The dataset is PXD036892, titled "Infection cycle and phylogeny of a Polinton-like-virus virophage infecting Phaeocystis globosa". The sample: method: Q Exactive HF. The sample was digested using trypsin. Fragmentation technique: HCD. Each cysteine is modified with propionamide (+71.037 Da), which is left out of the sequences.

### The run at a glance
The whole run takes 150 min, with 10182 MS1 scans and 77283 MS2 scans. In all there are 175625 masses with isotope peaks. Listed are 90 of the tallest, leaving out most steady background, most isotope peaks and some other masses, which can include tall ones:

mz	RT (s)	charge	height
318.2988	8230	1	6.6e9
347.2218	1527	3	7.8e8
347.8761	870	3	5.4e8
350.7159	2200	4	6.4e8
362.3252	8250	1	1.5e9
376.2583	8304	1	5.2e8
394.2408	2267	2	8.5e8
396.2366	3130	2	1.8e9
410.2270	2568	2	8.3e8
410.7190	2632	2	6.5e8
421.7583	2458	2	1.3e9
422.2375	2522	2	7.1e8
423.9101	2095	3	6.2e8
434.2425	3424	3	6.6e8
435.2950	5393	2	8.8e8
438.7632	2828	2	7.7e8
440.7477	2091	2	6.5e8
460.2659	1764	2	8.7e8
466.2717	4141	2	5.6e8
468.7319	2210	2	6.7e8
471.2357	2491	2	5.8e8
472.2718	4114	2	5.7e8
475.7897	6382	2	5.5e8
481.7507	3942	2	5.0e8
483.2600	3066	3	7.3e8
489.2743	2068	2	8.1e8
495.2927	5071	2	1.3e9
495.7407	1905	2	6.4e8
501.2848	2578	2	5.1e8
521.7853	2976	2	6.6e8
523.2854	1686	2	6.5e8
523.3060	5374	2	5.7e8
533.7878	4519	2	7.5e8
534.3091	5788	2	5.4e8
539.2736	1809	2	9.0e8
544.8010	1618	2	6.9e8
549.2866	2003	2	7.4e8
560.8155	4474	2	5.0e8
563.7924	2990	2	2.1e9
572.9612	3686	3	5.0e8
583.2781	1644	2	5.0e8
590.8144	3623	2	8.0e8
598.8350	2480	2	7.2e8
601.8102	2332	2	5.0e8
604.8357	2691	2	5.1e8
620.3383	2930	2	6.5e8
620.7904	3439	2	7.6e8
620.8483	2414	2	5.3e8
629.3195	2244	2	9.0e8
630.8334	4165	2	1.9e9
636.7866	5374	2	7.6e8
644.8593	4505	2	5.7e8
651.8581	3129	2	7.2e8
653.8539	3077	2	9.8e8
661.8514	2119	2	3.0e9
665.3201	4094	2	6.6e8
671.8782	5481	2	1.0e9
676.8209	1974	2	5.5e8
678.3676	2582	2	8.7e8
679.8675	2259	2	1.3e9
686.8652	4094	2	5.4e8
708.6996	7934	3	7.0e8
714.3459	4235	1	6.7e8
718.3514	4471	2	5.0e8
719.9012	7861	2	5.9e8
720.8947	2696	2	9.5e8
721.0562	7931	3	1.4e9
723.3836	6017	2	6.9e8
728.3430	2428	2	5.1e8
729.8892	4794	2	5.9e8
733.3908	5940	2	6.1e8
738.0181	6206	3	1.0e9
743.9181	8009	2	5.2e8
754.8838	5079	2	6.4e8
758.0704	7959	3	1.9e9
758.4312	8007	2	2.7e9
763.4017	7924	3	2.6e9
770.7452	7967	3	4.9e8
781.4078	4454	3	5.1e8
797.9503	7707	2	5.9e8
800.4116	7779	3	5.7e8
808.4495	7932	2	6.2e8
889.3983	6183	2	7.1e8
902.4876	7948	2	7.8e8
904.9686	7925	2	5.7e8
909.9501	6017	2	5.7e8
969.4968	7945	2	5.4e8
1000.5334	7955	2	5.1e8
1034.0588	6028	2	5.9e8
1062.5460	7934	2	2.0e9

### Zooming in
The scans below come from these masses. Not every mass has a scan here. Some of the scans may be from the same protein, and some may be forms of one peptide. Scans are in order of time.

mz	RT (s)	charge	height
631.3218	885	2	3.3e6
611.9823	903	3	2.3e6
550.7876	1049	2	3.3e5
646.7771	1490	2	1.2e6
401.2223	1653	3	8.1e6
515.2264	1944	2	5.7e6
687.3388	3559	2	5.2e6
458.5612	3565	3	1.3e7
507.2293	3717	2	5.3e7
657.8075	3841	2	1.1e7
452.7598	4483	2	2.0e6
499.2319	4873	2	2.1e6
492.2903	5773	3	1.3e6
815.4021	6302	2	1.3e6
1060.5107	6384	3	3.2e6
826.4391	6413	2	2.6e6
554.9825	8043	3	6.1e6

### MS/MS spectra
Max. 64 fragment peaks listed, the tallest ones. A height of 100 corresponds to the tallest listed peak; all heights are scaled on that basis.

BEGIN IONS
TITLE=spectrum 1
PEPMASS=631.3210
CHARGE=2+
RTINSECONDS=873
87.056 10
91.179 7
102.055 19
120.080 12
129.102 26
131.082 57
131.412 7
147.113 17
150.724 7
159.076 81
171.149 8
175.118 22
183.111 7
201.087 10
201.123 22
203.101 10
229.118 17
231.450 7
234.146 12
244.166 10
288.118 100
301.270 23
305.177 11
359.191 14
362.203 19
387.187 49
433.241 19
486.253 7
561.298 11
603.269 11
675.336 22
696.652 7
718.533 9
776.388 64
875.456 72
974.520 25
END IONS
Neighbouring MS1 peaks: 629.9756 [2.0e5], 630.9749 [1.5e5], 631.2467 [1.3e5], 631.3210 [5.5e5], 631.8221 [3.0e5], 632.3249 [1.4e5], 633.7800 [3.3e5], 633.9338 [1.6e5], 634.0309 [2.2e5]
Peptide: SAEVVTNQAGASK
Confidence: high
From: RRM domain-containing protein (PANT1444_LOCUS9762, A0A7S0EK12, Phaeocystis antarctica)
Peak identities: 87.056 imm N; 102.055 imm E; 129.102 y1-H2O; 131.082 a2; 147.113 y1; 159.076 b2; 183.111 int VT-H2O; 201.087 int AE; 201.123 int VT; 229.118 int EV; 234.146 y2; 288.118 b3; 359.191 a4; 362.203 y4; 387.187 b4; 433.241 y5; 486.253 b5; 561.298 y6; 675.336 y7; 776.388 y8; 875.456 y9; 974.520 y10

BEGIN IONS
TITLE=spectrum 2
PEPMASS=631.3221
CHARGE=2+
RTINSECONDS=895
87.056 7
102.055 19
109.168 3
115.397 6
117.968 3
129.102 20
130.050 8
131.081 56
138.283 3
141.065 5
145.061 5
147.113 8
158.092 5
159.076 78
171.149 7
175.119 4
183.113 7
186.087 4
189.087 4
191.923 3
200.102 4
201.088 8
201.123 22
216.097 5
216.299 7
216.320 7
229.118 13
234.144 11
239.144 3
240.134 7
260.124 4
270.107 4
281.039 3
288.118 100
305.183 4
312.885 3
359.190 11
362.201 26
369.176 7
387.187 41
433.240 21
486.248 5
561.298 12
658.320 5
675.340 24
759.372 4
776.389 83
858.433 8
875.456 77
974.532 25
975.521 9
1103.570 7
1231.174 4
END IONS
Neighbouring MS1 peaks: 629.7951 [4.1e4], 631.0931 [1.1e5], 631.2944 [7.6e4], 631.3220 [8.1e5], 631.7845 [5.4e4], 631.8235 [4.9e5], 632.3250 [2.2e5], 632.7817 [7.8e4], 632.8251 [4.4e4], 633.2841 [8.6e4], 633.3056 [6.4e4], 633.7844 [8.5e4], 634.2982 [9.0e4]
Same precursor as scan 1 and at about the same time. The peaks in common include that scan's y2, y4, y5, y6, y7, y8, y9 and y10.
Peptide: SAEVVTNQAGASK
Confidence: high
From: RRM domain-containing protein (PANT1444_LOCUS9762, A0A7S0EK12, Phaeocystis antarctica)
Peak identities: 87.056 imm N; 102.055 imm E; 129.102 y1-H2O; 131.081 a2; 141.065 b2-H2O; 147.113 y1; 159.076 b2; 183.113 int VT-H2O; 200.102 int QA; 201.088 int AE; 201.123 int VT; 216.097 int TN; 229.118 int EV; 234.144 y2; 260.124 a3; 270.107 b3-H2O; 288.118 b3; 305.183 y3; 359.190 a4; 362.201 y4; 369.176 b4-H2O; 387.187 b4; 433.240 y5; 561.298 y6; 658.320 y7-NH3; 675.340 y7; 776.389 y8; 858.433 y9-NH3; 875.456 y9; 974.532 y10; 1103.570 y11

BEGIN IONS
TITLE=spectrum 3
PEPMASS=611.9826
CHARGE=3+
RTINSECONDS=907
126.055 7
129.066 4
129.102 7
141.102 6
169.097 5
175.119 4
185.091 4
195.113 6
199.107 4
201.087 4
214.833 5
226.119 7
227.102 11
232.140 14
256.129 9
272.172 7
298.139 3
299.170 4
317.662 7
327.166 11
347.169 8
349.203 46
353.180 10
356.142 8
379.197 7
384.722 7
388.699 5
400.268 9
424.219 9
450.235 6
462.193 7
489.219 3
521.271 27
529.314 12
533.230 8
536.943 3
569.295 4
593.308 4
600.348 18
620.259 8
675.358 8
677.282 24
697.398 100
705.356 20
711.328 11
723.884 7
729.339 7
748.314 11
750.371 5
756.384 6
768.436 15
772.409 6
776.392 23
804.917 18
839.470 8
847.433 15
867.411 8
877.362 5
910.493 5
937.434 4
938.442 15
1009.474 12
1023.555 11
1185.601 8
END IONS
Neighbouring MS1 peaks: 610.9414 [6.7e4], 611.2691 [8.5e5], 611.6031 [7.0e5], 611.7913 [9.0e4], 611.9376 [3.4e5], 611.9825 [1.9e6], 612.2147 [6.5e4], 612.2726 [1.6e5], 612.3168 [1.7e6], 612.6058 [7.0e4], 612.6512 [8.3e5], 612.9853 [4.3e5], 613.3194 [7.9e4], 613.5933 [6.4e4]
Peptide: none found

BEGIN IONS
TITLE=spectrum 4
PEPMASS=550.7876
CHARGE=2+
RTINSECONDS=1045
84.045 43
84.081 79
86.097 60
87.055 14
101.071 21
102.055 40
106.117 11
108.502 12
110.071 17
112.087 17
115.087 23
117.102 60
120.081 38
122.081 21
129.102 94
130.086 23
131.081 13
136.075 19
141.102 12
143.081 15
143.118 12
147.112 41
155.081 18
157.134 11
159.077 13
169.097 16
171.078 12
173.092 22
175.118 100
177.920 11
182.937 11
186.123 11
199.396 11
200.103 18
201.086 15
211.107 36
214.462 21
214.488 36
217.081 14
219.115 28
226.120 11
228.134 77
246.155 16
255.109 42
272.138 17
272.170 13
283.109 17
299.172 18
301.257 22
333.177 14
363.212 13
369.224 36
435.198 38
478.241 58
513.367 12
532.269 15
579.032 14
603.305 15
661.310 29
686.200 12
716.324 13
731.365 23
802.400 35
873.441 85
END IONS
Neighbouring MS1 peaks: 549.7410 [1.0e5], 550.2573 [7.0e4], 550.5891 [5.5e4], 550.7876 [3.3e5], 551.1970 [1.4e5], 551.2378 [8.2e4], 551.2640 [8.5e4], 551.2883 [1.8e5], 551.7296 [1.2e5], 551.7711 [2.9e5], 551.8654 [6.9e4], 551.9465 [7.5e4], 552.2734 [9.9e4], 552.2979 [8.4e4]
Peptide: VQAAQAEVER
Confidence: fairly high
From: Uncharacterized protein (PANT1444_LOCUS12173, A0A7S0EVA4, Phaeocystis antarctica)
Peak identities: 84.045 imm E-H2O; 101.071 imm Q; 102.055 imm E; 112.087 imm R-NH3; 175.118 y1; 211.107 b2-NH3; 228.134 b2; 299.172 b3; 532.269 y4; 603.305 y5; 731.365 y6; 802.400 y7; 873.441 y8

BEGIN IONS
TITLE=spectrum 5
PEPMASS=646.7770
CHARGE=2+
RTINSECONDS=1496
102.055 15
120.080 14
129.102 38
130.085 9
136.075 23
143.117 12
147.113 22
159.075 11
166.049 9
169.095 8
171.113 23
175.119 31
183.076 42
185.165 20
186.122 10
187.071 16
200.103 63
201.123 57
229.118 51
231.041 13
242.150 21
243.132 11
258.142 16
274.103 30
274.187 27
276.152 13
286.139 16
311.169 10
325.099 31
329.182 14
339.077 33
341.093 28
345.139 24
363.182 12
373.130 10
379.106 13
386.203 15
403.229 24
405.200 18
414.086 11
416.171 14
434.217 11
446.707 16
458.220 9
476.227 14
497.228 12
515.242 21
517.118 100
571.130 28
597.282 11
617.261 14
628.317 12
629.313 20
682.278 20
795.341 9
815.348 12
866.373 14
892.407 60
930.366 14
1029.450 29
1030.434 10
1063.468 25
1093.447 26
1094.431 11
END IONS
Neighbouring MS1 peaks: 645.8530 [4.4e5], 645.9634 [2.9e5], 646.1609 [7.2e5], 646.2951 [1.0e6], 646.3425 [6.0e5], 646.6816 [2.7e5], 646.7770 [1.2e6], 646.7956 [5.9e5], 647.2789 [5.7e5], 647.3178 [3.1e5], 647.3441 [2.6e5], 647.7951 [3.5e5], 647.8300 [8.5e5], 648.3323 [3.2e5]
Peptide: AQYDAM[+15.9949]YASEK
Confidence: high
From: PDZ domain-containing protein (PANT1444_LOCUS1416, A0A7S0E0Y6, Phaeocystis antarctica)
Peak identities: 102.055 imm E; 129.102 y1-H2O; 130.085 y1-NH3; 136.075 imm Y; 147.113 y1; 183.076 b2-NH3; 200.103 b2; 258.142 y2-H2O; 276.152 y2; 363.182 y3; 434.217 y4; 597.282 y5; 815.348 y7; 930.366 b8; 1093.447 y9

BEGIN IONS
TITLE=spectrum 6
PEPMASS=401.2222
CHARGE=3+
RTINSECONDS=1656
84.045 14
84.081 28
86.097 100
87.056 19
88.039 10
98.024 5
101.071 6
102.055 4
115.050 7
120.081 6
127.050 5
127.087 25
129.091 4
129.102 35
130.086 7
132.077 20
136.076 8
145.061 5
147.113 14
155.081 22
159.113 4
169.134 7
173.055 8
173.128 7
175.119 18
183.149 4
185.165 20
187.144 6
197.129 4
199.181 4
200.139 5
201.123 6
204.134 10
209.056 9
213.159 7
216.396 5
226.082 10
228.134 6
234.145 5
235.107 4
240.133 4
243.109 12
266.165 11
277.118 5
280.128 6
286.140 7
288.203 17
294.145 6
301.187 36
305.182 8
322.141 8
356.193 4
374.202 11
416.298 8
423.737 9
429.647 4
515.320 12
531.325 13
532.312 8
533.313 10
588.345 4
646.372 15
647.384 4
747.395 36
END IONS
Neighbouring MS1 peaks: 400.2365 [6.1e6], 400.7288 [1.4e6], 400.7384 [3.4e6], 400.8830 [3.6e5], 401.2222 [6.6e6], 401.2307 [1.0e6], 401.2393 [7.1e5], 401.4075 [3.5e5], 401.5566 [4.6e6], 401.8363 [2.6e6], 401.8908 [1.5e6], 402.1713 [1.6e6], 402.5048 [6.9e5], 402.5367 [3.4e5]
Peptide: GANLVLSDREK
Confidence: low
From: Protein kinase domain-containing protein (PANT1444_LOCUS15281, A0A7S0EZM7, Phaeocystis antarctica), if the peptide is right
Peak identities: 84.045 imm E-H2O; 84.081 imm K-NH3; 86.097 imm L/I; 87.056 imm N; 88.039 imm D; 101.071 a2; 102.055 imm E; 129.102 y1-H2O; 130.086 y1-NH3; 147.113 y1; 226.082 b3-NH3; 243.109 b3; 356.193 b4; 374.202 y6²⁺; 423.737 y7²⁺; 747.395 y6

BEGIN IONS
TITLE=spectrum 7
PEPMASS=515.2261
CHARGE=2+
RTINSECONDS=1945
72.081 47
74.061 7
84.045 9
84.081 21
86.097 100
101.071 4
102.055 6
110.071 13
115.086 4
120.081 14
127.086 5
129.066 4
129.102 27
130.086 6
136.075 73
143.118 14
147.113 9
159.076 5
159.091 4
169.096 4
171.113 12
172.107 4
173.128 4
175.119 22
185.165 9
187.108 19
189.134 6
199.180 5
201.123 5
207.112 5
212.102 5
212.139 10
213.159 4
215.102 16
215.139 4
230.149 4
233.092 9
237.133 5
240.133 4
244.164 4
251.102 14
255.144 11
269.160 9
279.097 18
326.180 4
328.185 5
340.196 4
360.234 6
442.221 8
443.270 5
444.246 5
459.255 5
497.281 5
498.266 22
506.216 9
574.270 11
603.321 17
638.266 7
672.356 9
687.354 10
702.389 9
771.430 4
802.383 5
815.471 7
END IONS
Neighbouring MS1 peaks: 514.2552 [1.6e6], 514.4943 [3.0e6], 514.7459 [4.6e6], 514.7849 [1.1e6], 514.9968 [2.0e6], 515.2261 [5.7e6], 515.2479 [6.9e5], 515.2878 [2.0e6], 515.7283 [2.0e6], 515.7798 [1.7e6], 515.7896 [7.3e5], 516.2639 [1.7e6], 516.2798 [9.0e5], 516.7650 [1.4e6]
Peptide: YDINW[+15.9949]M[+15.9949]R
Confidence: very low
From: Light harvesting protein (PANT1444_LOCUS7101, A0A7S0ED18, Phaeocystis antarctica), if the peptide is right
Peak identities: 86.097 imm L/I; 136.075 imm Y; 159.091 imm W; 175.119 y1; 251.102 a2; 279.097 b2; 506.216 b4; 574.270 y4-CH4SO; 638.266 y4; 687.354 y5-CH4SO; 802.383 y6-CH4SO

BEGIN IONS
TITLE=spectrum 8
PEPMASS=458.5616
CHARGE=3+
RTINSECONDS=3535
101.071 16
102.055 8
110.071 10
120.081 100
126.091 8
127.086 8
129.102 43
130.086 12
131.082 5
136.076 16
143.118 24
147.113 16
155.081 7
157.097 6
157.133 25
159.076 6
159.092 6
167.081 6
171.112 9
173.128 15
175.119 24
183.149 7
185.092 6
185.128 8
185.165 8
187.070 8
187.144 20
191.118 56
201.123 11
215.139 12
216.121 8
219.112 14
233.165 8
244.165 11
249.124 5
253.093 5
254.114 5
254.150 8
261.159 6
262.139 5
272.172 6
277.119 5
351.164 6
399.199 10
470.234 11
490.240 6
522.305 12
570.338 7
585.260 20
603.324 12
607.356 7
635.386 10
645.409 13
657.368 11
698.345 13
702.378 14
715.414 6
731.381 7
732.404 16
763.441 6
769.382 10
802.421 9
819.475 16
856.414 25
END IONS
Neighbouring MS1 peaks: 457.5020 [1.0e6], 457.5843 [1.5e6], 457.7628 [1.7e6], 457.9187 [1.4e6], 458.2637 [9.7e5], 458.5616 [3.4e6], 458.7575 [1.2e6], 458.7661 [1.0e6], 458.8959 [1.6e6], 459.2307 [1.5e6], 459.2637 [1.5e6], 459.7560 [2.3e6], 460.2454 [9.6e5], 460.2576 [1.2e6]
Peptide: AFEGISAIDAHDK
Confidence: high
From: Light harvesting protein (PANT1444_LOCUS7101, A0A7S0ED18, Phaeocystis antarctica)
Peak identities: 102.055 imm E; 110.071 imm H; 120.081 imm F; 129.102 y1-H2O; 130.086 y1-NH3; 147.113 y1; 191.118 a2; 219.112 b2; 262.139 y2; 399.199 y3; 470.234 y4; 585.260 y5; 698.345 y6; 769.382 y7; 856.414 y8

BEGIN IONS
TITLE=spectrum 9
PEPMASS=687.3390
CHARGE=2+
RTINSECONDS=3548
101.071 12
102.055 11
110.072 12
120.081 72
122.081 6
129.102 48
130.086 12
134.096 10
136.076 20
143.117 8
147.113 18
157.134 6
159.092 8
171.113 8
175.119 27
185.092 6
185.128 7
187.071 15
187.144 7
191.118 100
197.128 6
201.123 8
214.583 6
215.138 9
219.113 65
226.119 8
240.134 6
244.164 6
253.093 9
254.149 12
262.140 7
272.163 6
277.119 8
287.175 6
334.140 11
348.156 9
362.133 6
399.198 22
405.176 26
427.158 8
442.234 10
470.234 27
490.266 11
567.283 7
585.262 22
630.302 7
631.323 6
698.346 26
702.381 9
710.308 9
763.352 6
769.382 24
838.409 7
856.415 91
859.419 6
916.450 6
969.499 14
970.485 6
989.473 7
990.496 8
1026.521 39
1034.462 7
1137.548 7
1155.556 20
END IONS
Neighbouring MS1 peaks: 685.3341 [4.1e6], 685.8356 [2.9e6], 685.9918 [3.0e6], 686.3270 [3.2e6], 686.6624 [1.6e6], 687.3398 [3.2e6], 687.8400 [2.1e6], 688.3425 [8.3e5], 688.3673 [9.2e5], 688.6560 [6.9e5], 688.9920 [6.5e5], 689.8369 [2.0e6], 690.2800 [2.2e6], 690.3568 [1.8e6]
Same neutral mass as scan 8, in a different charge state and at about the same time. Shared peaks include that scan's y1, y2, y3, y4, y5, y6, y7 and y8.
Peptide: AFEGISAIDAHDK
Confidence: high
From: Light harvesting protein (PANT1444_LOCUS7101, A0A7S0ED18, Phaeocystis antarctica)
Peak identities: 102.055 imm E; 110.072 imm H; 120.081 imm F; 129.102 y1-H2O; 130.086 y1-NH3; 143.117 int GI-CO; 147.113 y1; 157.134 int AI-CO; 171.113 int GI; 185.128 int AI; 187.071 int EG; 191.118 a2; 201.123 int IS; 219.113 b2; 253.093 int HD; 254.149 int ISA-H2O; 262.140 y2; 272.163 int ISA; 277.119 int FE; 334.140 int FEG; 348.156 b3; 399.198 y3; 405.176 b4; 470.234 y4; 585.262 y5; 698.346 y6; 769.382 y7; 838.409 y8-H2O; 856.415 y8; 969.499 y9; 1026.521 y10; 1137.548 y11-H2O; 1155.556 y11

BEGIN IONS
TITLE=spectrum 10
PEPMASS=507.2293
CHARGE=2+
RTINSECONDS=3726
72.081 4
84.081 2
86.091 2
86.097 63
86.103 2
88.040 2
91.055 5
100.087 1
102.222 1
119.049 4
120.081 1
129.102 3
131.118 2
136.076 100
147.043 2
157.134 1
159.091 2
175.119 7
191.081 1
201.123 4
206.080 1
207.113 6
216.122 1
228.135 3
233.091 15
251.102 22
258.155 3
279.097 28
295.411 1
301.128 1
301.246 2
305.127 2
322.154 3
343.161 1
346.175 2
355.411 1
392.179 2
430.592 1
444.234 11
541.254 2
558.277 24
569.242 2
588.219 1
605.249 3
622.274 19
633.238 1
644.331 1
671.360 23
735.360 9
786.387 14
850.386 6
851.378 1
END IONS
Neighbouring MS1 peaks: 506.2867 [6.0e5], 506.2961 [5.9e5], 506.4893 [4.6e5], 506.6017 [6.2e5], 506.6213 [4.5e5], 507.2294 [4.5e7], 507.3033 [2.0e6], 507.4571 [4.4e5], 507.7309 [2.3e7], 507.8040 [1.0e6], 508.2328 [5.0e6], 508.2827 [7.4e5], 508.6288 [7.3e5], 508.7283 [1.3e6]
Peptide: YDINWM[+15.9949]R
Confidence: high
From: Light harvesting protein (PANT1444_LOCUS7101, A0A7S0ED18, Phaeocystis antarctica)
Peak identities: 86.097 imm L/I; 88.040 imm D; 136.076 imm Y; 159.091 imm W; 175.119 y1; 228.135 int IN; 251.102 a2; 258.155 y2-CH4SO; 279.097 b2; 301.128 int NW; 305.127 y2-NH3; 322.154 y2; 343.161 int DIN; 392.179 b3; 444.234 y3-CH4SO; 558.277 y4-CH4SO; 605.249 y4-NH3; 622.274 y4; 671.360 y5-CH4SO; 735.360 y5; 786.387 y6-CH4SO; 850.386 y6

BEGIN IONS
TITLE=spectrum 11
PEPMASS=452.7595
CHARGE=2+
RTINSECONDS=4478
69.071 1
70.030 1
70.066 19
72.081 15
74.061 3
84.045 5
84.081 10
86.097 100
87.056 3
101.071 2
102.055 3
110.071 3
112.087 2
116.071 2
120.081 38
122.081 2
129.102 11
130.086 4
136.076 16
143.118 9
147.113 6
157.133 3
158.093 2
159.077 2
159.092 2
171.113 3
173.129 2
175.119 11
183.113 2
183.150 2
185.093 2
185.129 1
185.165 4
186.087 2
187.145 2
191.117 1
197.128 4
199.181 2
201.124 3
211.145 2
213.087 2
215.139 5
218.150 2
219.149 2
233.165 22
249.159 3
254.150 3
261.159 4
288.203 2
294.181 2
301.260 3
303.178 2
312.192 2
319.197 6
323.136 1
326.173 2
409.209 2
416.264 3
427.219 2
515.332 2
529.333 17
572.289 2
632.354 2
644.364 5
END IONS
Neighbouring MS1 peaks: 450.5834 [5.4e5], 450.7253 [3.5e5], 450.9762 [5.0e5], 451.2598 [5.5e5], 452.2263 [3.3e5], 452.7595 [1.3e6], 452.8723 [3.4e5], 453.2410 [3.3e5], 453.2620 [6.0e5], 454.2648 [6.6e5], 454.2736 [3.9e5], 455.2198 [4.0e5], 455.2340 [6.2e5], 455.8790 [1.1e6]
Peptide: LFDPLTAK
Confidence: high
From: Intraflagellar transport protein 80 homolog (PANT1444_LOCUS486, A0A7S0DWP1, Phaeocystis antarctica)
Peak identities: 70.066 imm P; 74.061 imm T; 84.081 imm K-NH3; 86.097 imm L/I; 120.081 imm F; 129.102 y1-H2O; 130.086 y1-NH3; 147.113 y1; 183.150 int PL-CO; 185.093 int DP-CO; 187.145 int LT-CO; 197.128 int LT-H2O; 201.124 y2-NH3; 211.145 int PL; 213.087 int DP; 215.139 int LT; 218.150 y2; 233.165 a2; 261.159 b2; 294.181 int PLT-H2O; 312.192 int PLT; 319.197 y3; 326.173 int DPL; 427.219 int DPLT; 529.333 y5; 644.364 y6

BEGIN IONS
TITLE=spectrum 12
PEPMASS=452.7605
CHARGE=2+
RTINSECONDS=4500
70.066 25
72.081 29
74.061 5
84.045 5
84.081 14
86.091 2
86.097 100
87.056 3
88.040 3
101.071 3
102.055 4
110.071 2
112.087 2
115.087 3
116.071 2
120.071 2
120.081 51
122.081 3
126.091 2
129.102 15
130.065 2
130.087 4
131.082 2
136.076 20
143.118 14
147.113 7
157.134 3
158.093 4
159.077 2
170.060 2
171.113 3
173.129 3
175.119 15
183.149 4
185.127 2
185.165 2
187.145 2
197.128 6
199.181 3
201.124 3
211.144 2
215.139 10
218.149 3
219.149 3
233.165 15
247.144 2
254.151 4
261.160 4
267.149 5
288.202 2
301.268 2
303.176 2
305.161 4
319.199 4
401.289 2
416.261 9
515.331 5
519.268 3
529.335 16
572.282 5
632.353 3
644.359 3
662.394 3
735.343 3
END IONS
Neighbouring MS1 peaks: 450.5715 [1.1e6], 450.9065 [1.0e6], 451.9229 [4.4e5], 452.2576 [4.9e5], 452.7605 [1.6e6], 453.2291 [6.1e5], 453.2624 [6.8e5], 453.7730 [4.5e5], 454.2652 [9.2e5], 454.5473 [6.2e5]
The same precursor as scan 11 and at about the same time. Recurring here: scan 11's b2, y1, y2, y3, y5 and y6.
Peptide: LFDPLTAK
Confidence: fairly high
From: Intraflagellar transport protein 80 homolog (PANT1444_LOCUS486, A0A7S0DWP1, Phaeocystis antarctica)
Peak identities: 70.066 imm P; 74.061 imm T; 84.081 imm K-NH3; 86.097 imm L/I; 88.040 imm D; 120.081 imm F; 129.102 y1-H2O; 130.087 y1-NH3; 147.113 y1; 183.149 int PL-CO; 187.145 int LT-CO; 197.128 int LT-H2O; 201.124 y2-NH3; 211.144 int PL; 215.139 int LT; 218.149 y2; 233.165 a2; 261.160 b2; 319.199 y3; 529.335 y5; 644.359 y6

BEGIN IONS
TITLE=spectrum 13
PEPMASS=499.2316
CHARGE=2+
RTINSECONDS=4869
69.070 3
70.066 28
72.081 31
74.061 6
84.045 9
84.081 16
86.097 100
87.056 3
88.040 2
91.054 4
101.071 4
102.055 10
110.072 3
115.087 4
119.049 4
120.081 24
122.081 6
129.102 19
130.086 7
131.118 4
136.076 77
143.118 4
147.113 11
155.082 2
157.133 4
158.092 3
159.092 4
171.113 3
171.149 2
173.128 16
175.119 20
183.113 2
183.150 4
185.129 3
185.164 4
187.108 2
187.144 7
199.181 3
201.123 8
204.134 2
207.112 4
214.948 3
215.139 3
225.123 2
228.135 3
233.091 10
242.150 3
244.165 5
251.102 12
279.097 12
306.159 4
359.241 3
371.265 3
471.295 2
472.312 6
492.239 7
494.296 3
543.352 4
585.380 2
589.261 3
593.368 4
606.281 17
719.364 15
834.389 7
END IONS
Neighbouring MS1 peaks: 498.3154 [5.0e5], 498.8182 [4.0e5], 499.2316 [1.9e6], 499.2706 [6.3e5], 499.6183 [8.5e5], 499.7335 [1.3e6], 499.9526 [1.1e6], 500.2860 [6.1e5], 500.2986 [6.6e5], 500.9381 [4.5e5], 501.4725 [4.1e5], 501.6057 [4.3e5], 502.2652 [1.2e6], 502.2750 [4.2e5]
Relative to scan 10, this peptide measures about 16.00 Da lighter. The peaks in common include scan 10's b2 and y1. Shifted by that mass: that scan's y2 to 306.159, y4 to 606.281, y5 to 719.364, y6 to 834.389.
Peptide: YDINWMR
Confidence: high
From: Light harvesting protein (PANT1444_LOCUS7101, A0A7S0ED18, Phaeocystis antarctica)
Peak identities: 86.097 imm L/I; 87.056 imm N; 88.040 imm D; 136.076 imm Y; 158.092 y1-NH3; 159.092 imm W; 175.119 y1; 228.135 int IN; 251.102 a2; 279.097 b2; 306.159 y2; 492.239 y3; 606.281 y4; 719.364 y5; 834.389 y6

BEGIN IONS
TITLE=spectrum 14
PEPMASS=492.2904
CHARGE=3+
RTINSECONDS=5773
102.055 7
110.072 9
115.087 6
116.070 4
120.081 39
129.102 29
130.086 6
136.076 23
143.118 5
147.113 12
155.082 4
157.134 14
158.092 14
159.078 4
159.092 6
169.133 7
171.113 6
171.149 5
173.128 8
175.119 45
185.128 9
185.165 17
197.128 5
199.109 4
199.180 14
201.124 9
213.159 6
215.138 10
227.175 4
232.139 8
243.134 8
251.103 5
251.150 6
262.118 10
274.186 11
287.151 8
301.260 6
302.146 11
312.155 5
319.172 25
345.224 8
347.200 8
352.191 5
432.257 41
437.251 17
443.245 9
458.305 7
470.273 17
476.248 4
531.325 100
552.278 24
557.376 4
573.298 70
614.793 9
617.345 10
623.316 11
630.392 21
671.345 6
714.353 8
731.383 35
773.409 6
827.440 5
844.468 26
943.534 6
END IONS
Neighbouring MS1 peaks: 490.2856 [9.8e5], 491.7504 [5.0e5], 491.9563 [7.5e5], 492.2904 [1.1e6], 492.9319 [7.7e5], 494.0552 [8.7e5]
Peptide: KGQGVFNLVVISGR picked at isotope +1
Confidence: high
From: PDZ domain-containing protein (PANT1444_LOCUS1416, A0A7S0E0Y6, Phaeocystis antarctica)
Peak identities: 120.081 imm F; 158.092 y1-NH3; 173.128 int IS-CO; 175.119 y1; 185.165 int LV-CO; 201.124 int IS; 213.159 int LV; 232.139 y2; 262.118 int FN; 302.146 y3-NH3; 319.172 y3; 432.257 y4; 470.273 b5; 531.325 y5; 617.345 b6; 630.392 y6; 714.353 b7-NH3; 731.383 b7; 827.440 b8-NH3; 844.468 b8; 943.534 b9

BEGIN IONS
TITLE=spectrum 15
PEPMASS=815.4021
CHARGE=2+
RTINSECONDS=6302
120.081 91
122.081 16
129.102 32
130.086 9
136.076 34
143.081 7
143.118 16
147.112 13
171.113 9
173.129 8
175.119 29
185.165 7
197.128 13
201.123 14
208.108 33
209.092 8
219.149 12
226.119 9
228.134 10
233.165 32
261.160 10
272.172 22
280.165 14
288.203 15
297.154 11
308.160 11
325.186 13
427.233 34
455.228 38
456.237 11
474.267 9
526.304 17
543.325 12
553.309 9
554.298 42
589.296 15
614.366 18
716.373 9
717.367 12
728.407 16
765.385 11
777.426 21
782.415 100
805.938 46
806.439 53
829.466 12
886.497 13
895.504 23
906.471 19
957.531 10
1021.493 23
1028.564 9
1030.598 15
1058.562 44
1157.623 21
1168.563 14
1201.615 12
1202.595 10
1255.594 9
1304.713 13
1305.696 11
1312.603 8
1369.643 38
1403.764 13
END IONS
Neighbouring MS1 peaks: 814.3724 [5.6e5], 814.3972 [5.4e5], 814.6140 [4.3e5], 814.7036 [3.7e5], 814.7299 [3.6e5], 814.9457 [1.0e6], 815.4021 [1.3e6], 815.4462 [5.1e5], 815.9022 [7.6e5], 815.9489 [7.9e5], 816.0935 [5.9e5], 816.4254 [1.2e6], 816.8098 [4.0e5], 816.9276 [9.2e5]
Peptide: LFGGSFDEYAATVPR
Confidence: high
From: GST N-terminal domain-containing protein (PANT1444_LOCUS16821, A0A7S0HRT5, Phaeocystis antarctica)
Peak identities: 120.081 imm F; 136.076 imm Y; 175.119 y1; 233.165 a2; 261.160 b2; 272.172 y2; 526.304 y5-NH3; 543.325 y5; 614.366 y6; 777.426 y7; 906.471 y8; 1021.493 y9; 1168.563 y10; 1255.594 y11; 1312.603 y12; 1369.643 y13

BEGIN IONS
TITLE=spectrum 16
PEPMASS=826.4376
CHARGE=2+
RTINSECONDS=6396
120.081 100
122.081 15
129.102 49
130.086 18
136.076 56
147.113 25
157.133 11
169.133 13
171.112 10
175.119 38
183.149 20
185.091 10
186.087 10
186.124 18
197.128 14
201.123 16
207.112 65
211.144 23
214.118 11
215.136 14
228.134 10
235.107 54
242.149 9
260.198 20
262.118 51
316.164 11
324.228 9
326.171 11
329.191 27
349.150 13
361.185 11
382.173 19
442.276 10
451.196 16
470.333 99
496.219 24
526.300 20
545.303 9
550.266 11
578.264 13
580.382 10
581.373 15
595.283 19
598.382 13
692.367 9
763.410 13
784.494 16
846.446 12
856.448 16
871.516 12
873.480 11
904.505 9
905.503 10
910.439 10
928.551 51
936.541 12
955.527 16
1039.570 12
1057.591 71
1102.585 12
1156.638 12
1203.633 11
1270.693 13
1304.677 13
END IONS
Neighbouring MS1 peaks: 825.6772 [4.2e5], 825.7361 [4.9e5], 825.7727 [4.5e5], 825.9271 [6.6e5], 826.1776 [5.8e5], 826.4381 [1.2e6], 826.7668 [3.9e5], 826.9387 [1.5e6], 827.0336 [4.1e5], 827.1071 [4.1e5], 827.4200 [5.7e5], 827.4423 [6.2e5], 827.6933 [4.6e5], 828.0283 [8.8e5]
Peptide: SFFNVEGSSVQPIIK
Confidence: high
From: PDZ domain-containing protein (PANT1444_LOCUS1416, A0A7S0E0Y6, Phaeocystis antarctica)
Peak identities: 120.081 imm F; 129.102 y1-H2O; 130.086 y1-NH3; 147.113 y1; 183.149 int PI-CO; 186.124 int NV-CO; 207.112 a2; 211.144 int PI; 214.118 int NV; 228.134 int VQ; 235.107 b2; 260.198 y2; 262.118 int FN; 324.228 int PII; 361.185 int FNV; 382.173 b3; 470.333 y4; 496.219 b4; 578.264 b5-NH3; 581.373 y5-NH3; 595.283 b5; 598.382 y5; 784.494 y7; 871.516 y8; 928.551 y9; 1039.570 y10-H2O; 1057.591 y10; 1156.638 y11; 1270.693 y12

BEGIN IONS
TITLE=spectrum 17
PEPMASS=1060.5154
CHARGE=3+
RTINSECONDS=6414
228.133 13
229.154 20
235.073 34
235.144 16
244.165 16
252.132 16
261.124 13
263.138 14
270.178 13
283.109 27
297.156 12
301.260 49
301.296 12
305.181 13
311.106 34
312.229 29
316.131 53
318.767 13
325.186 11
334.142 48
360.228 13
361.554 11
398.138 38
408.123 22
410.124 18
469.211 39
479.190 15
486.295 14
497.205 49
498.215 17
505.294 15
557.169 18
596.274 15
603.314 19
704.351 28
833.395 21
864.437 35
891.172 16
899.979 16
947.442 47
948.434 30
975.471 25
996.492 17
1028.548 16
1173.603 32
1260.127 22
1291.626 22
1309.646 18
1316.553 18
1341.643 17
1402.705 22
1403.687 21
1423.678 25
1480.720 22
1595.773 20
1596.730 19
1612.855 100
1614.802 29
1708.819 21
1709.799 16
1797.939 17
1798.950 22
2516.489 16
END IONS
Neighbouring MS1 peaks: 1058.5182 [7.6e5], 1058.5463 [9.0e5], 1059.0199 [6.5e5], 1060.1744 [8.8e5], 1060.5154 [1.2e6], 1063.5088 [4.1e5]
Peptide: no peptide assigned

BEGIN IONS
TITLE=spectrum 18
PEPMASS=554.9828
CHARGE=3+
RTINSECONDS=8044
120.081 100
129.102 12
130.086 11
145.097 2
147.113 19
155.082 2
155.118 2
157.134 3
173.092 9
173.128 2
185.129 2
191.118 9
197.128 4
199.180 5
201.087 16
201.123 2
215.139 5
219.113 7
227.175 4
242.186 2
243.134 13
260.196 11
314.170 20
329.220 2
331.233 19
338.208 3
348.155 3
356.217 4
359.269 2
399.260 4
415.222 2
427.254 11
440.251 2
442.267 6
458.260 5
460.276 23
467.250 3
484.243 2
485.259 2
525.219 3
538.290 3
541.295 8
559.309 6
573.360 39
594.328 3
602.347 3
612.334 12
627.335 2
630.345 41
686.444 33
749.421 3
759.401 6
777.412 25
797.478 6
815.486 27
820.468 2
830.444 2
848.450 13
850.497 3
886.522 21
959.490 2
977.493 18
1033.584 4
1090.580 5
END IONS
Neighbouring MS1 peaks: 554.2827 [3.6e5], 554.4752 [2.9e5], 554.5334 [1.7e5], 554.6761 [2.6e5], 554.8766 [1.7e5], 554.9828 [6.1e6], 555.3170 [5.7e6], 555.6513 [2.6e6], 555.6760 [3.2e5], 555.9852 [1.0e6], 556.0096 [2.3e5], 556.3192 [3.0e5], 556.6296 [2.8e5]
Peptide: no reliable match

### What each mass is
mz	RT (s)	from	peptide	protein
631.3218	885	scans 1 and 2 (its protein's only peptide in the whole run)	SAEVVTNQAGASK	RRM domain-containing protein (A0A7S0EK12) (rests on one peptide)
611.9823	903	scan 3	unknown	-
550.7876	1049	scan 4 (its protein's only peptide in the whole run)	VQAAQAEVER	Uncharacterized protein (A0A7S0EVA4) (rests on one peptide)
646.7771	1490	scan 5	AQYDAM[+15.9949]YASEK	PDZ domain-containing protein (A0A7S0E0Y6)
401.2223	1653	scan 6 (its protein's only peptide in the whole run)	GANLVLSDREK (only a guess)	Protein kinase domain-containing protein (A0A7S0EZM7), if the peptide is right (rests on one peptide)
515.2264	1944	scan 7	YDINW[+15.9949]M[+15.9949]R (only a guess)	Light harvesting protein (A0A7S0ED18), if the peptide is right
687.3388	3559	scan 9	AFEGISAIDAHDK	Light harvesting protein (A0A7S0ED18)
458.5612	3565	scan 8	AFEGISAIDAHDK	Light harvesting protein (A0A7S0ED18)
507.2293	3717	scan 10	YDINWM[+15.9949]R	Light harvesting protein (A0A7S0ED18)
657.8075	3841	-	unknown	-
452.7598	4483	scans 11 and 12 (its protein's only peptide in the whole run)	LFDPLTAK	Intraflagellar transport protein 80 homolog (A0A7S0DWP1) (rests on one peptide)
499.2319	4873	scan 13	YDINWMR	Light harvesting protein (A0A7S0ED18)
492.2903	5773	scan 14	KGQGVFNLVVISGR picked at isotope +1	PDZ domain-containing protein (A0A7S0E0Y6)
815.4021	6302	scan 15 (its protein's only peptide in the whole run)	LFGGSFDEYAATVPR	GST N-terminal domain-containing protein (A0A7S0HRT5) (rests on one peptide)
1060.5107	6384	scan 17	unknown	-
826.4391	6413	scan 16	SFFNVEGSSVQPIIK	PDZ domain-containing protein (A0A7S0E0Y6)
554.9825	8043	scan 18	unknown	-

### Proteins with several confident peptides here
- Scans 5, 14 and 16: 3 peptides of PDZ domain-containing protein (PANT1444_LOCUS1416, A0A7S0E0Y6, Phaeocystis antarctica). These scans cover residues 39-49, 384-398 and 437-450 of its 460 residues.
- Scans 8, 9, 10 and 13: 2 peptides of Light harvesting protein (PANT1444_LOCUS7101, A0A7S0ED18, Phaeocystis antarctica). These scans cover residues 61-67 and 97-109 of its 193 residues. Scan 7 may belong here too.